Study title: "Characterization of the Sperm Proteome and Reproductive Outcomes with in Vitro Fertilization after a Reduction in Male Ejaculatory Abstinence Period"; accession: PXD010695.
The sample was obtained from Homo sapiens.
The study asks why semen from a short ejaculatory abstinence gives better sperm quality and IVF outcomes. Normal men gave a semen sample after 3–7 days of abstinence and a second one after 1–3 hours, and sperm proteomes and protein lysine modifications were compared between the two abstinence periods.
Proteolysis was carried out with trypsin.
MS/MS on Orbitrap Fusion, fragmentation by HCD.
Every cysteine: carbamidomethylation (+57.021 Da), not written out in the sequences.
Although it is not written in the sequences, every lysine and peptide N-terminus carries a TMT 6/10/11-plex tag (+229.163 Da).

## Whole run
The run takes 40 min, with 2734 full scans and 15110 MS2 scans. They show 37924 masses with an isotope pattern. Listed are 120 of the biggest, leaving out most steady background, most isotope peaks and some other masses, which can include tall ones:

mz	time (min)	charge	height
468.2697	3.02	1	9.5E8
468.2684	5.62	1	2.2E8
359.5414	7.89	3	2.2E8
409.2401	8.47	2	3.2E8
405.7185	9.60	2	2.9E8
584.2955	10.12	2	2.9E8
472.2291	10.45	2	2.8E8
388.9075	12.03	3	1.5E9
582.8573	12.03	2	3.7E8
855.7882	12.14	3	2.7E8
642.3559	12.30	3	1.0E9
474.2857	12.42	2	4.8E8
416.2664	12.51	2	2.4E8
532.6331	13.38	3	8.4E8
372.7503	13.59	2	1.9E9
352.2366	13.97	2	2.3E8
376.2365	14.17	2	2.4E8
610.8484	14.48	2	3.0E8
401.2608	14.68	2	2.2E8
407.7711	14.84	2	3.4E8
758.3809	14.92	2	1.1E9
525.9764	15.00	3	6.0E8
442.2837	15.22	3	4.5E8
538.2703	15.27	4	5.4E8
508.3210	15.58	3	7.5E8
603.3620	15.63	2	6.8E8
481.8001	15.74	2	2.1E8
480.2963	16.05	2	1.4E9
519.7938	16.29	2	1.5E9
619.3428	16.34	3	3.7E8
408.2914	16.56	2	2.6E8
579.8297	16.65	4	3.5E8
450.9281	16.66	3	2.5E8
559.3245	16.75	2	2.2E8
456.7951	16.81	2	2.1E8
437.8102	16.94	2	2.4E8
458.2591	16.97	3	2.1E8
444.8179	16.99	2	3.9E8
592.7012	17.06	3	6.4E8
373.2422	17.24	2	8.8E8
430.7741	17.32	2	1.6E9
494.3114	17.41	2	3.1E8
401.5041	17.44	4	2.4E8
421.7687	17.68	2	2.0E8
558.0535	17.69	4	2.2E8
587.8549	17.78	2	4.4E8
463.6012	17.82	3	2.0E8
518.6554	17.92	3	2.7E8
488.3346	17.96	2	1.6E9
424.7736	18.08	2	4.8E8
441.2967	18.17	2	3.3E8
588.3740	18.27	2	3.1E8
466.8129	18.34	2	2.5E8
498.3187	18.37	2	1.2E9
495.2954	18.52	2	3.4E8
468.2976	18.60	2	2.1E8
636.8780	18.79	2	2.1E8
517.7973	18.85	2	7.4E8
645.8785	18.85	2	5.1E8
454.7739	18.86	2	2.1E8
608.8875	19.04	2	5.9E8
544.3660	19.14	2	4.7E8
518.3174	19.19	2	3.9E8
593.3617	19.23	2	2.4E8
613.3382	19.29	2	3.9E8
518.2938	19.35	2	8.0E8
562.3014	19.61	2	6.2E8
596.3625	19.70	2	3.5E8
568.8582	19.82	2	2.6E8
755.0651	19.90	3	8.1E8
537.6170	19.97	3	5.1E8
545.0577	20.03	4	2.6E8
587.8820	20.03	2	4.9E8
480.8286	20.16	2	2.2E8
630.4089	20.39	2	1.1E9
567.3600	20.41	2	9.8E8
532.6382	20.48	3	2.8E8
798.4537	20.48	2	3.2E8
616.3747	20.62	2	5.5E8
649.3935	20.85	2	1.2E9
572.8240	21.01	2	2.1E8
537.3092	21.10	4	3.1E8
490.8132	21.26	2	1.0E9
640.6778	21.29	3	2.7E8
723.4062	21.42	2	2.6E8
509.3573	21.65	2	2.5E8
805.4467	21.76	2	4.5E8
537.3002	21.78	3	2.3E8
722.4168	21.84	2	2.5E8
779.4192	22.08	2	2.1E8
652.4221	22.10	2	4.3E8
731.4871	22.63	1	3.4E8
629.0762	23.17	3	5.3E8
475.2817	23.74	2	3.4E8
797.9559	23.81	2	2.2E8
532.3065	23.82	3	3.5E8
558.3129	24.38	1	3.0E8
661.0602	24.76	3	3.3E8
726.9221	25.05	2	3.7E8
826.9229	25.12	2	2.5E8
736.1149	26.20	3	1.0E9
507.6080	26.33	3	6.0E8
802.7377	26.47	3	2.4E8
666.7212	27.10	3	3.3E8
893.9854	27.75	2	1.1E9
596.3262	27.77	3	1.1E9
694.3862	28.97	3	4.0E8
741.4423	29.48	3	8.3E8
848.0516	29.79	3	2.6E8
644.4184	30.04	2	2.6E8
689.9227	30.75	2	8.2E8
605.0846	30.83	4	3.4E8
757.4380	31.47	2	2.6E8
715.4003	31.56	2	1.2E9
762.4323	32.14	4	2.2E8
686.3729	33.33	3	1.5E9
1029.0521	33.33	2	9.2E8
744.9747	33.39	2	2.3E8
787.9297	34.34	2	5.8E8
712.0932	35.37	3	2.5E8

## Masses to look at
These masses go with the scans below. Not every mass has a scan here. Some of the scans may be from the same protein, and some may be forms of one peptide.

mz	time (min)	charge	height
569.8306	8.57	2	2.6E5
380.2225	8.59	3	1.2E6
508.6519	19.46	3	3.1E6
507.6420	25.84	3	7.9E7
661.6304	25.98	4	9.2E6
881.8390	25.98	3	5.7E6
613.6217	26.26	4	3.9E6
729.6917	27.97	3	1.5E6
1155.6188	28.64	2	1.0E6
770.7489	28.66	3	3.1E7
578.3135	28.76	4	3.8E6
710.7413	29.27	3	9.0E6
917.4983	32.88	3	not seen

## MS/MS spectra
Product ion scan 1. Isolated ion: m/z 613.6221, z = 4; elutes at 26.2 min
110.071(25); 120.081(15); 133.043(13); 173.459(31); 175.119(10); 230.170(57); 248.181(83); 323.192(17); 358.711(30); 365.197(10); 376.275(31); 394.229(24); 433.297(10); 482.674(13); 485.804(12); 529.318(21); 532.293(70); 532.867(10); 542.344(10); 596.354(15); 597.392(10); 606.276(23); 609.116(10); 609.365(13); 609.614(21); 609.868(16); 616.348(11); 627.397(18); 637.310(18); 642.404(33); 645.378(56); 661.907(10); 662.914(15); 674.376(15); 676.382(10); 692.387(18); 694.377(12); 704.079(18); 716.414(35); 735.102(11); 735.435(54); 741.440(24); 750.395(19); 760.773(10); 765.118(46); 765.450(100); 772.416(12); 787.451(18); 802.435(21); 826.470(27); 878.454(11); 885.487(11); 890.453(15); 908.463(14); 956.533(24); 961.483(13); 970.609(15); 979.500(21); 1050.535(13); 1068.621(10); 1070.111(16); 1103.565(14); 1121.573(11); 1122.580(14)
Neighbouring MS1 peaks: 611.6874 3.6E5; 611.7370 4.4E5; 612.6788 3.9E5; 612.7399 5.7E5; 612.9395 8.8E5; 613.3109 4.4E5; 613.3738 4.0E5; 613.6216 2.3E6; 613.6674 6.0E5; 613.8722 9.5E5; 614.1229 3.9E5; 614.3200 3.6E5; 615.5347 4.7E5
Top hit: unassigned

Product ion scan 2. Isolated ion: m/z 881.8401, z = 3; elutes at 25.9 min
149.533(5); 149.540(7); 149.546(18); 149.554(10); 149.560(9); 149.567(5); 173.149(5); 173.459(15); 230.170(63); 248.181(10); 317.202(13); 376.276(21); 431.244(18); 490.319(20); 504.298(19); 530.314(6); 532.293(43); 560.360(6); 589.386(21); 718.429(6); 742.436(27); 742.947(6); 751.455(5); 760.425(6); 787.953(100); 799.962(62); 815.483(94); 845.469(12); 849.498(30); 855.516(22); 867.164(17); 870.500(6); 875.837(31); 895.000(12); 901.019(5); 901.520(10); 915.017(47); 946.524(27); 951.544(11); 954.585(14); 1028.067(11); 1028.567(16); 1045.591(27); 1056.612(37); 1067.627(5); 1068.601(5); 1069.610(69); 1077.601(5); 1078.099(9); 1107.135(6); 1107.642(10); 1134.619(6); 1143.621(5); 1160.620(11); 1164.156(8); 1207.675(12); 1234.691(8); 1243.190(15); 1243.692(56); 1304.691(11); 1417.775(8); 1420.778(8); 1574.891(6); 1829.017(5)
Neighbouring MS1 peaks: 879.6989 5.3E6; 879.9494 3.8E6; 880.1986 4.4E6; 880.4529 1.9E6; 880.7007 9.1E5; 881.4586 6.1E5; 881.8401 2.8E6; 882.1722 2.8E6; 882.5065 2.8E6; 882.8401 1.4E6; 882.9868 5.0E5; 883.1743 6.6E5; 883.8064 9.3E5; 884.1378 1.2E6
Top hit: SNTPILVDGKDVMPEVNK
Assignment confidence: very high
Alternative assignments: n/a
Source protein: Glucose-6-phosphate isomerase (GPI, P06744)
Fragment assignments: 230.170 is intact tag, 317.202 is b1, 376.276 is y1, 431.244 is b2, 490.319 is y2, 504.298 is a3, 530.314 is internal DGK, 532.293 is b3, 589.386 is y3, 718.429 is y4, 742.436 is b5, 787.953 is y10^2+, 799.962 is b11^2+, 815.483 is y5, 845.469 is y11^2+, 849.498 is b12^2+, 855.516 is b6, 875.837 is prec-H2O^3+, 895.000 is y12^2+, 915.017 is b13^2+, 946.524 is y6, 951.544 is y13^2+, 954.585 is b7, 1028.067 is b15^2+, 1028.567 is y7-NH3, 1045.591 is y7, 1056.612 is y15^2+, 1068.601 is b16-H2O^2+, 1069.610 is b8, 1077.601 is b16^2+, 1078.099 is b16^2+ isotope, 1107.135 is y16^2+, 1107.642 is y16^2+ isotope, 1134.619 is b17^2+, 1160.620 is y8, 1164.156 is y17^2+, 1574.891 is y10, 1829.017 is b13

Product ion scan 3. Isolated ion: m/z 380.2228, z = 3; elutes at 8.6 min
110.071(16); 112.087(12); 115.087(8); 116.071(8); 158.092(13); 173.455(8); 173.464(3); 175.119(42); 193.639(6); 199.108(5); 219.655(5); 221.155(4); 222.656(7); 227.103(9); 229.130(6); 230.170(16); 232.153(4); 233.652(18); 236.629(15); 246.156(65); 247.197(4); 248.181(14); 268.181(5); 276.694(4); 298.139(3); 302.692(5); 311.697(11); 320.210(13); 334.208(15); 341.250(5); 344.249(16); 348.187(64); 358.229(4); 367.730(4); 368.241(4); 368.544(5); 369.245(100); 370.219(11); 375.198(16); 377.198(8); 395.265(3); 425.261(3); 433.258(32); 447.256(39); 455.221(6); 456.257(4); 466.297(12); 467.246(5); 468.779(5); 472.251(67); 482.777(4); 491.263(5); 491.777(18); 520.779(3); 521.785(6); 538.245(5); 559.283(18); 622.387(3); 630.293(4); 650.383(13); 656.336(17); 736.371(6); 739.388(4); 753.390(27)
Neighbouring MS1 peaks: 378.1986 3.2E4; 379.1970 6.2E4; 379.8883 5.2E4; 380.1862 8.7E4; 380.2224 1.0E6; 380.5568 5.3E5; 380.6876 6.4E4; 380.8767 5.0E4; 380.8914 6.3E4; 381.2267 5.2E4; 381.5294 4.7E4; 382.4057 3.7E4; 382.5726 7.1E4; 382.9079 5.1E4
Top hit: RPPSPEAR
Assignment confidence: very high
Alternative assignments: n/a
Source protein: Metaxin-1 (MTX1, Q13505)
Fragment assignments: 112.087 is imm. R-NH3, 158.092 is y1-NH3, 175.119 is y1, 193.639 is b1^2+, 199.108 is internal PE-CO, 227.103 is internal PE, 229.130 is y2-NH3, 230.170 is intact tag, 233.652 is b2-NH3^2+, 236.629 is y4^2+, 246.156 is y2, 298.139 is internal PEA, 334.208 is b4^2+, 375.198 is y3, 377.198 is y7^2+, 447.256 is b6^2+, 455.221 is y4-NH3, 466.297 is b2-NH3, 472.251 is y4, 482.777 is b7^2+, 559.283 is y5, 650.383 is b4-NH3, 656.336 is y6, 753.390 is y7

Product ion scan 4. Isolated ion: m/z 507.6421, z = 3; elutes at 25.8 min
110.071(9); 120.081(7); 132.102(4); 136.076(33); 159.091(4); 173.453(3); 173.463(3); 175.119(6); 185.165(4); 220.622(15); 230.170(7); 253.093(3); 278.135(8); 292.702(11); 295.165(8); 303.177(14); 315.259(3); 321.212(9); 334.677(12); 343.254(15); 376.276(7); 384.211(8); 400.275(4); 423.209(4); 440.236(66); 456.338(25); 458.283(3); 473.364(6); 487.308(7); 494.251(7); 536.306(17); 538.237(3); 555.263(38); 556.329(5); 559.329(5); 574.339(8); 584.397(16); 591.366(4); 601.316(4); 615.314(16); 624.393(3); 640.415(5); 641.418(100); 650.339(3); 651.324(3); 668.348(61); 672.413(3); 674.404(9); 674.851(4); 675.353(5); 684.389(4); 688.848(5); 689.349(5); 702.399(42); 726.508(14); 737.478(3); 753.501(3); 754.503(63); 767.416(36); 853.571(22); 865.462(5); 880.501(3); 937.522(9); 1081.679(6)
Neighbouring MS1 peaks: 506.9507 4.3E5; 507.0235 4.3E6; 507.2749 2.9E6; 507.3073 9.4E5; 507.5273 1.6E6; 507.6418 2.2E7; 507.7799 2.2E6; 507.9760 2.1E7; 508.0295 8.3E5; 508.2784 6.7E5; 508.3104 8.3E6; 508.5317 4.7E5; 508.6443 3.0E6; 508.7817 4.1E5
Top hit: LIQGLVLDHGAR
Assignment confidence: very high
Alternative assignments: n/a
Source protein: T-complex protein 1 subunit zeta-2 (CCT6B, Q92526)
Fragment assignments: 110.071 is imm. H, 175.119 is y1, 220.622 is y4^2+, 230.170 is intact tag, 253.093 is internal DH, 278.135 is y5^2+, 303.177 is y3, 315.259 is a1, 334.677 is y6^2+, 343.254 is b1, 384.211 is y7^2+, 423.209 is y4-NH3, 440.236 is y4, 456.338 is b2, 538.237 is y5-NH3, 555.263 is y5, 584.397 is b3, 624.393 is b4-NH3, 641.418 is b4, 650.339 is y6-H2O, 651.324 is y6-NH3, 668.348 is y6, 726.508 is a5, 737.478 is b5-NH3, 754.503 is b5, 767.416 is y7, 853.571 is b6, 880.501 is y8, 937.522 is y9, 1081.679 is b8

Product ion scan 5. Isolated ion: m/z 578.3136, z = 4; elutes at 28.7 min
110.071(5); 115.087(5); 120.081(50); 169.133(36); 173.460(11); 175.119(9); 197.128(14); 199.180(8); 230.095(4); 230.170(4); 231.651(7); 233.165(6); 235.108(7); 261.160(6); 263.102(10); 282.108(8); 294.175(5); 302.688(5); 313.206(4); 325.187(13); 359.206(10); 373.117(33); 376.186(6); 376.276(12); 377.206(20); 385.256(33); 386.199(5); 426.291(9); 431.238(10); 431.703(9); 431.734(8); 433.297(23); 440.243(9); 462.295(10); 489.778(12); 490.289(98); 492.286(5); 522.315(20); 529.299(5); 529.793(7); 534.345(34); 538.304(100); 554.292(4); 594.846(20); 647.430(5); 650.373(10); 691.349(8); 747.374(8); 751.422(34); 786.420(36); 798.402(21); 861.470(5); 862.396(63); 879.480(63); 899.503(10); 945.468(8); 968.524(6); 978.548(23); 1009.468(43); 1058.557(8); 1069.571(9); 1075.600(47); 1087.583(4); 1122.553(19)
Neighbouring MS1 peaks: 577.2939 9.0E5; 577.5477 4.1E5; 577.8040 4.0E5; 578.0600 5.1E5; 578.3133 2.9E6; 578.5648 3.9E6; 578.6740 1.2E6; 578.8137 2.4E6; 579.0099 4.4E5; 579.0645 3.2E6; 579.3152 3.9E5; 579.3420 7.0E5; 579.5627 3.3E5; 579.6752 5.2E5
Top hit: M[Oxidation]IPCDFLIPVQTQHPIR
Assignment confidence: very high
Alternative assignments: n/a
Source protein: Glucose-6-phosphate isomerase (GPI, P06744)
Fragment assignments: 110.071 is imm. H, 120.081 is imm. F, 169.133 is internal PV-CO, 175.119 is y1, 197.128 is internal PV, 230.170 is intact tag, 233.165 is internal FL-CO, 235.108 is internal DF-CO, 261.160 is internal FL, 263.102 is internal DF, 325.187 is internal PVQ, 359.206 is y9^3+, 373.117 is internal PCD, 376.186 is internal DFL, 377.206 is b1, 385.256 is y3, 426.291 is b2-CH4SO, 431.238 is y7-H2O^2+, 431.734 is y7-NH3^2+, 440.243 is y7^2+, 462.295 is a2, 489.778 is y8^2+, 490.289 is b2, 522.315 is y4, 529.299 is y9-H2O^2+, 529.793 is y9-NH3^2+, 538.304 is y9^2+, 554.292 is internal PVQTQ, 594.846 is y10^2+, 650.373 is y5, 691.349 is internal PVQTQH, 747.374 is b4, 751.422 is y6, 798.402 is b5-CH4SO, 861.470 is y7-H2O, 862.396 is b5, 879.480 is y7, 945.468 is b6-CH4SO, 978.548 is y8, 1009.468 is b6, 1058.557 is b7-CH4SO, 1075.600 is y9, 1122.553 is b7

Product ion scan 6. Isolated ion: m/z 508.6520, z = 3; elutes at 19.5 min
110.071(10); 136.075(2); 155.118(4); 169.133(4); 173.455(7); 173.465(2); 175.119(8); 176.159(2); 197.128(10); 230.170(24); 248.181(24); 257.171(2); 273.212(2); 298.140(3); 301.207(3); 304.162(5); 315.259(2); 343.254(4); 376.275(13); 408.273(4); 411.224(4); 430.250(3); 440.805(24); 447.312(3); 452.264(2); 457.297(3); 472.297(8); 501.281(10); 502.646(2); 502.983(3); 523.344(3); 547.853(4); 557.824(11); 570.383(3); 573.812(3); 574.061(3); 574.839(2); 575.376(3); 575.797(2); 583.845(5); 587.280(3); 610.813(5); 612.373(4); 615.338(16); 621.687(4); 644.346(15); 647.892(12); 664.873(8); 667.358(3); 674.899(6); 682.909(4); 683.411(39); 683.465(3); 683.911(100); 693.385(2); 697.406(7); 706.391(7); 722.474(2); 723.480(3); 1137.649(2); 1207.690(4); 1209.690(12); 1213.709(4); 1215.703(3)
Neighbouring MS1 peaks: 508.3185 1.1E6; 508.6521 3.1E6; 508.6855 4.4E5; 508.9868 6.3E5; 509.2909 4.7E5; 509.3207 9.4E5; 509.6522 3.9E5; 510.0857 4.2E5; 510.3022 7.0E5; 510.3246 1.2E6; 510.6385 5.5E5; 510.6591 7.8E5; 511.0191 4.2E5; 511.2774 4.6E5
Top hit: AEVDKFK
Assignment confidence: very high
Alternative assignments: n/a
Source protein: Dual 3',5'-cyclic-AMP and -GMP phosphodiesterase 11A (PDE11A, Q9HCR9)
Fragment assignments: 230.170 is intact tag, 273.212 is a1, 301.207 is b1, 376.275 is y1, 430.250 is b2, 440.805 is y3^2+, 502.646 is prec-H2O^3+, 502.983 is prec-H2O^3+ isotope, 523.344 is y2, 547.853 is y5^2+, 574.839 is b6^2+, 612.373 is y6^2+, 644.346 is b4

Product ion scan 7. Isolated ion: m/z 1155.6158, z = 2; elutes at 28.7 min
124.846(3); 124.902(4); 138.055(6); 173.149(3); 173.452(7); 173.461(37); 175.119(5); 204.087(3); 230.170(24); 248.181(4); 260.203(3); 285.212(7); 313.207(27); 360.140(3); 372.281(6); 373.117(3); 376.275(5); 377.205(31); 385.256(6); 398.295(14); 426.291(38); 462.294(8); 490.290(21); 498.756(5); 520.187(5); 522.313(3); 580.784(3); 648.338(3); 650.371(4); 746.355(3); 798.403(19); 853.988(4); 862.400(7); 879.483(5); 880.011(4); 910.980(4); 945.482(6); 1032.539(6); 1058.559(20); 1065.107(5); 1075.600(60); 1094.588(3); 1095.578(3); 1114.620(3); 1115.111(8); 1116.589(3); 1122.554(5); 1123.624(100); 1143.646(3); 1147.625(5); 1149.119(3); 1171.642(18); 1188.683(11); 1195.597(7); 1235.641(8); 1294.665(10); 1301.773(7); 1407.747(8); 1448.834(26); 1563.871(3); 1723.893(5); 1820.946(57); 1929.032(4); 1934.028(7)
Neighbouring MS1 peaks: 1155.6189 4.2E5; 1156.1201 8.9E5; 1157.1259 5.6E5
The same neutral mass as scan 5, at another charge and at about the same time. Recurring here: that scan's b5, b7, y1, y3, y4, y5, y7 and y9.
Top hit: M[Oxidation]IPCDFLIPVQTQHPIR
Assignment confidence: very high
Alternative assignments: n/a
Source protein: Glucose-6-phosphate isomerase (GPI, P06744)
Fragment assignments: 175.119 is y1, 230.170 is intact tag, 373.117 is internal PCD, 377.205 is b1, 385.256 is y3, 426.291 is b2-CH4SO, 462.294 is a2, 490.290 is b2, 520.187 is internal PCDF, 522.313 is y4, 650.371 is y5, 746.355 is internal PCDFLI, 798.403 is b5-CH4SO, 862.400 is b5, 879.483 is y7, 910.980 is y15^2+, 1058.559 is b7-CH4SO, 1075.600 is y9, 1122.554 is b7, 1123.624 is prec-CH4SO^2+, 1171.642 is b8-CH4SO, 1188.683 is y10, 1235.641 is b8, 1301.773 is y11, 1448.834 is y12, 1563.871 is y13, 1723.893 is y14, 1820.946 is y15, 1934.028 is y16

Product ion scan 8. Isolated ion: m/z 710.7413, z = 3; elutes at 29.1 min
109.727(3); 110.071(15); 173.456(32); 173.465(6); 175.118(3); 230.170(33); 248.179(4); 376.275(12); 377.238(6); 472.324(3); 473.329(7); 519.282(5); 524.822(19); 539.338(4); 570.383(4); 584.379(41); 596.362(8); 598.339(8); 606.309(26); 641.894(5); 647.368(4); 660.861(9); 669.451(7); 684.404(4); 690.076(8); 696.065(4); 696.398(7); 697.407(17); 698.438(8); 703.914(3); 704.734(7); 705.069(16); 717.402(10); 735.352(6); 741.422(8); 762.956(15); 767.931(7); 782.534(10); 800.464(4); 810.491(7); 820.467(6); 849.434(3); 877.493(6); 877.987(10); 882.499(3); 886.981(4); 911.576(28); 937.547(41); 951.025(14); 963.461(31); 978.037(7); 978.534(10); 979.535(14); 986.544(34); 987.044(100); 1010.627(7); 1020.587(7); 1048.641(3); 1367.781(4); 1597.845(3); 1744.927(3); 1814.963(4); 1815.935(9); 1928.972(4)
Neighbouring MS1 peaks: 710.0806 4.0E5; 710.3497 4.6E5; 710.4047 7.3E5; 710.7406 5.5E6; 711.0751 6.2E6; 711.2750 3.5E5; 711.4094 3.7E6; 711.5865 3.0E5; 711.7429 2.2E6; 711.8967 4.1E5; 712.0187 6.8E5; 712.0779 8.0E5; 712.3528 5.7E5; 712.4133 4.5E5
Top hit: FNDEIDKLTGYK
Assignment confidence: very high
Alternative assignments: n/a
Source protein: Dual 3',5'-cyclic-AMP and -GMP phosphodiesterase 11A (PDE11A, Q9HCR9)
Fragment assignments: 230.170 is intact tag, 376.275 is y1, 377.238 is b1, 539.338 is y2, 584.379 is y6^2+, 596.362 is y3, 606.309 is b3, 641.894 is y7^2+, 660.861 is b7^2+, 697.407 is y4, 698.438 is y8^2+, 704.734 is prec-H2O^3+, 705.069 is prec-NH3^3+, 717.402 is b8^2+, 735.352 is b4, 762.956 is y9^2+, 767.931 is b9^2+, 810.491 is y5, 820.467 is y10^2+, 877.493 is y11^2+, 963.461 is b6

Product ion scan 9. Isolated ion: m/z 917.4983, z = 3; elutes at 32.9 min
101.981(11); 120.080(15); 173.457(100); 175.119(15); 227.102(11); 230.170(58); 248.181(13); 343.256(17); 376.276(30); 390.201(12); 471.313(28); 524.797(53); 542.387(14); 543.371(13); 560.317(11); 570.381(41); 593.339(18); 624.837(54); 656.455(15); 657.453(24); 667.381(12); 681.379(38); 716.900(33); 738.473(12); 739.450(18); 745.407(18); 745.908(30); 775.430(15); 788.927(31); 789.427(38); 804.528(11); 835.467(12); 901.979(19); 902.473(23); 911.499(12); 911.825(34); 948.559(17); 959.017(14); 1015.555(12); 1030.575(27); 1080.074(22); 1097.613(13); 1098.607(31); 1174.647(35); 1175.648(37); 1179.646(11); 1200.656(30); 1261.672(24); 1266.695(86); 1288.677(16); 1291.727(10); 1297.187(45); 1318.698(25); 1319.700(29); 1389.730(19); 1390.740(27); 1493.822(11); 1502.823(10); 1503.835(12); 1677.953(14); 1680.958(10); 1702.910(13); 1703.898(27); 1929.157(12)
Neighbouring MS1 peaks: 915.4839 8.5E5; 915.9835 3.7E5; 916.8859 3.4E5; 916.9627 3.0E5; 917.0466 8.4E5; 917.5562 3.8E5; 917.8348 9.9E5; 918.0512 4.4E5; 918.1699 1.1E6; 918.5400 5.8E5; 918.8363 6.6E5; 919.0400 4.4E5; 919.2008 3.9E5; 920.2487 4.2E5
Top hit: CVSKDAELAGSPELLEFLGTR
Assignment confidence: very high
Alternative assignments: n/a
Source protein: HCLS1-binding protein 3 (HS1BP3, Q53T59)
Fragment assignments: 120.080 is imm. F, 175.119 is y1, 230.170 is intact tag, 390.201 is b1, 524.797 is b5^2+, 560.317 is b6^2+, 593.339 is y5, 624.837 is b7^2+, 681.379 is b8^2+, 716.900 is b9^2+, 745.407 is b10^2+, 745.908 is b10^2+ isotope, 788.927 is b11^2+, 789.427 is b11^2+ isotope, 835.467 is y7, 901.979 is b13^2+, 902.473 is b13^2+ isotope, 911.499 is prec-H2O^3+, 911.825 is prec-NH3^3+, 948.559 is y8, 1030.575 is b5-H2O, 1174.647 is y10, 1175.648 is y10 isotope, 1200.656 is b18-H2O^2+, 1261.672 is y11, 1288.677 is b20^2+, 1318.698 is y12, 1319.700 is y12 isotope, 1389.730 is y13, 1390.740 is y13 isotope, 1502.823 is y14, 1503.835 is y14 isotope, 1702.910 is y16

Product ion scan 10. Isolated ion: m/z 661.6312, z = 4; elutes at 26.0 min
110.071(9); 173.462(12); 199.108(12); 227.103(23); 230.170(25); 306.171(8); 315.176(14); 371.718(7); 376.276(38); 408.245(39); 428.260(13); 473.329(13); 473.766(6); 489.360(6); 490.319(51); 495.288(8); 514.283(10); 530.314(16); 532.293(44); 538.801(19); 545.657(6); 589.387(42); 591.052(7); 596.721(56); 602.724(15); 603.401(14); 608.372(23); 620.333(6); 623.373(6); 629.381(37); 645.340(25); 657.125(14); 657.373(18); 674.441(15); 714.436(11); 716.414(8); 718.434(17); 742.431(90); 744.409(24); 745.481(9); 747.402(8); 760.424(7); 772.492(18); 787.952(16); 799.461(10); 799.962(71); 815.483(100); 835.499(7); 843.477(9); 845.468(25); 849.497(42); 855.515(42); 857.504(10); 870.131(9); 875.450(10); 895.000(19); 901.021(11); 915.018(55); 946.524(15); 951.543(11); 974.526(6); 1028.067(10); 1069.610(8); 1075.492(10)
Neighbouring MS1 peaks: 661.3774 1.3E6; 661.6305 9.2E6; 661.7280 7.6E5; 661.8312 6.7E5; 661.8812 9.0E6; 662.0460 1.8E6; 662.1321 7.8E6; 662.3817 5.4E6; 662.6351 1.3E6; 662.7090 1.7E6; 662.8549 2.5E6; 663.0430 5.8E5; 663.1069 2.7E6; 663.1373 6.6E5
Same neutral mass as scan 2, at another charge and at about the same time. Recurring here: scan 2's y3, y4, y5, y6, y10^2+, y11^2+, y12^2+ and y13^2+.
Top hit: SNTPILVDGKDVMPEVNK
Assignment confidence: very high
Alternative assignments: n/a
Source protein: Glucose-6-phosphate isomerase (GPI, P06744)
Fragment assignments: 199.108 is internal TP, 227.103 is internal PE, 230.170 is intact tag, 376.276 is y1, 408.245 is y5^2+, 473.766 is y6^2+, 490.319 is y2, 514.283 is b3-H2O, 530.314 is internal DGK, 532.293 is b3, 589.387 is y3, 629.381 is internal VDGK, 645.340 is internal DGKD, 657.125 is prec-H2O^4+, 657.373 is prec-NH3^4+, 714.436 is a5, 718.434 is y4, 742.431 is b5, 787.952 is y10^2+, 799.962 is b11^2+, 815.483 is y5, 845.468 is y11^2+, 849.497 is b12^2+, 855.515 is b6, 895.000 is y12^2+, 915.018 is b13^2+, 946.524 is y6, 951.543 is y13^2+, 1028.067 is b15^2+, 1069.610 is b8

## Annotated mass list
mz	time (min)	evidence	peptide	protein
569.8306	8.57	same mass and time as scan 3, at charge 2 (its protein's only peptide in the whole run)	RPPSPEAR	MTX1 (rests on one peptide)
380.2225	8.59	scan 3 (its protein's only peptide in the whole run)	RPPSPEAR	MTX1 (rests on one peptide)
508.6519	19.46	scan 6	AEVDKFK	PDE11A
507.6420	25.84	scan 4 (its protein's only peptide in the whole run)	LIQGLVLDHGAR	CCT6B (rests on one peptide)
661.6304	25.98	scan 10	SNTPILVDGKDVMPEVNK	GPI
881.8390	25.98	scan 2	SNTPILVDGKDVMPEVNK	GPI
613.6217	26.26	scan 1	unknown	-
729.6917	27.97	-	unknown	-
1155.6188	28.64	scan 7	M[Oxidation]IPCDFLIPVQTQHPIR	GPI
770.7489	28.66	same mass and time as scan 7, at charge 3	M[Oxidation]IPCDFLIPVQTQHPIR	GPI
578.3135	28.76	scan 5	M[Oxidation]IPCDFLIPVQTQHPIR	GPI
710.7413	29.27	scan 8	FNDEIDKLTGYK	PDE11A
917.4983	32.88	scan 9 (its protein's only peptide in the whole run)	CVSKDAELAGSPELLEFLGTR	HS1BP3 (rests on one peptide)

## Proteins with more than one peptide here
- Scans 2, 5, 7 and 10: 2 peptides of Glucose-6-phosphate isomerase (GPI, P06744). These scans cover residues 107-124 and 401-417 of its 558 residues.
- Scans 6 and 8: 2 peptides of Dual 3',5'-cyclic-AMP and -GMP phosphodiesterase 11A (PDE11A, Q9HCR9). These scans cover residues 308-319 and 590-596 of its 933 residues.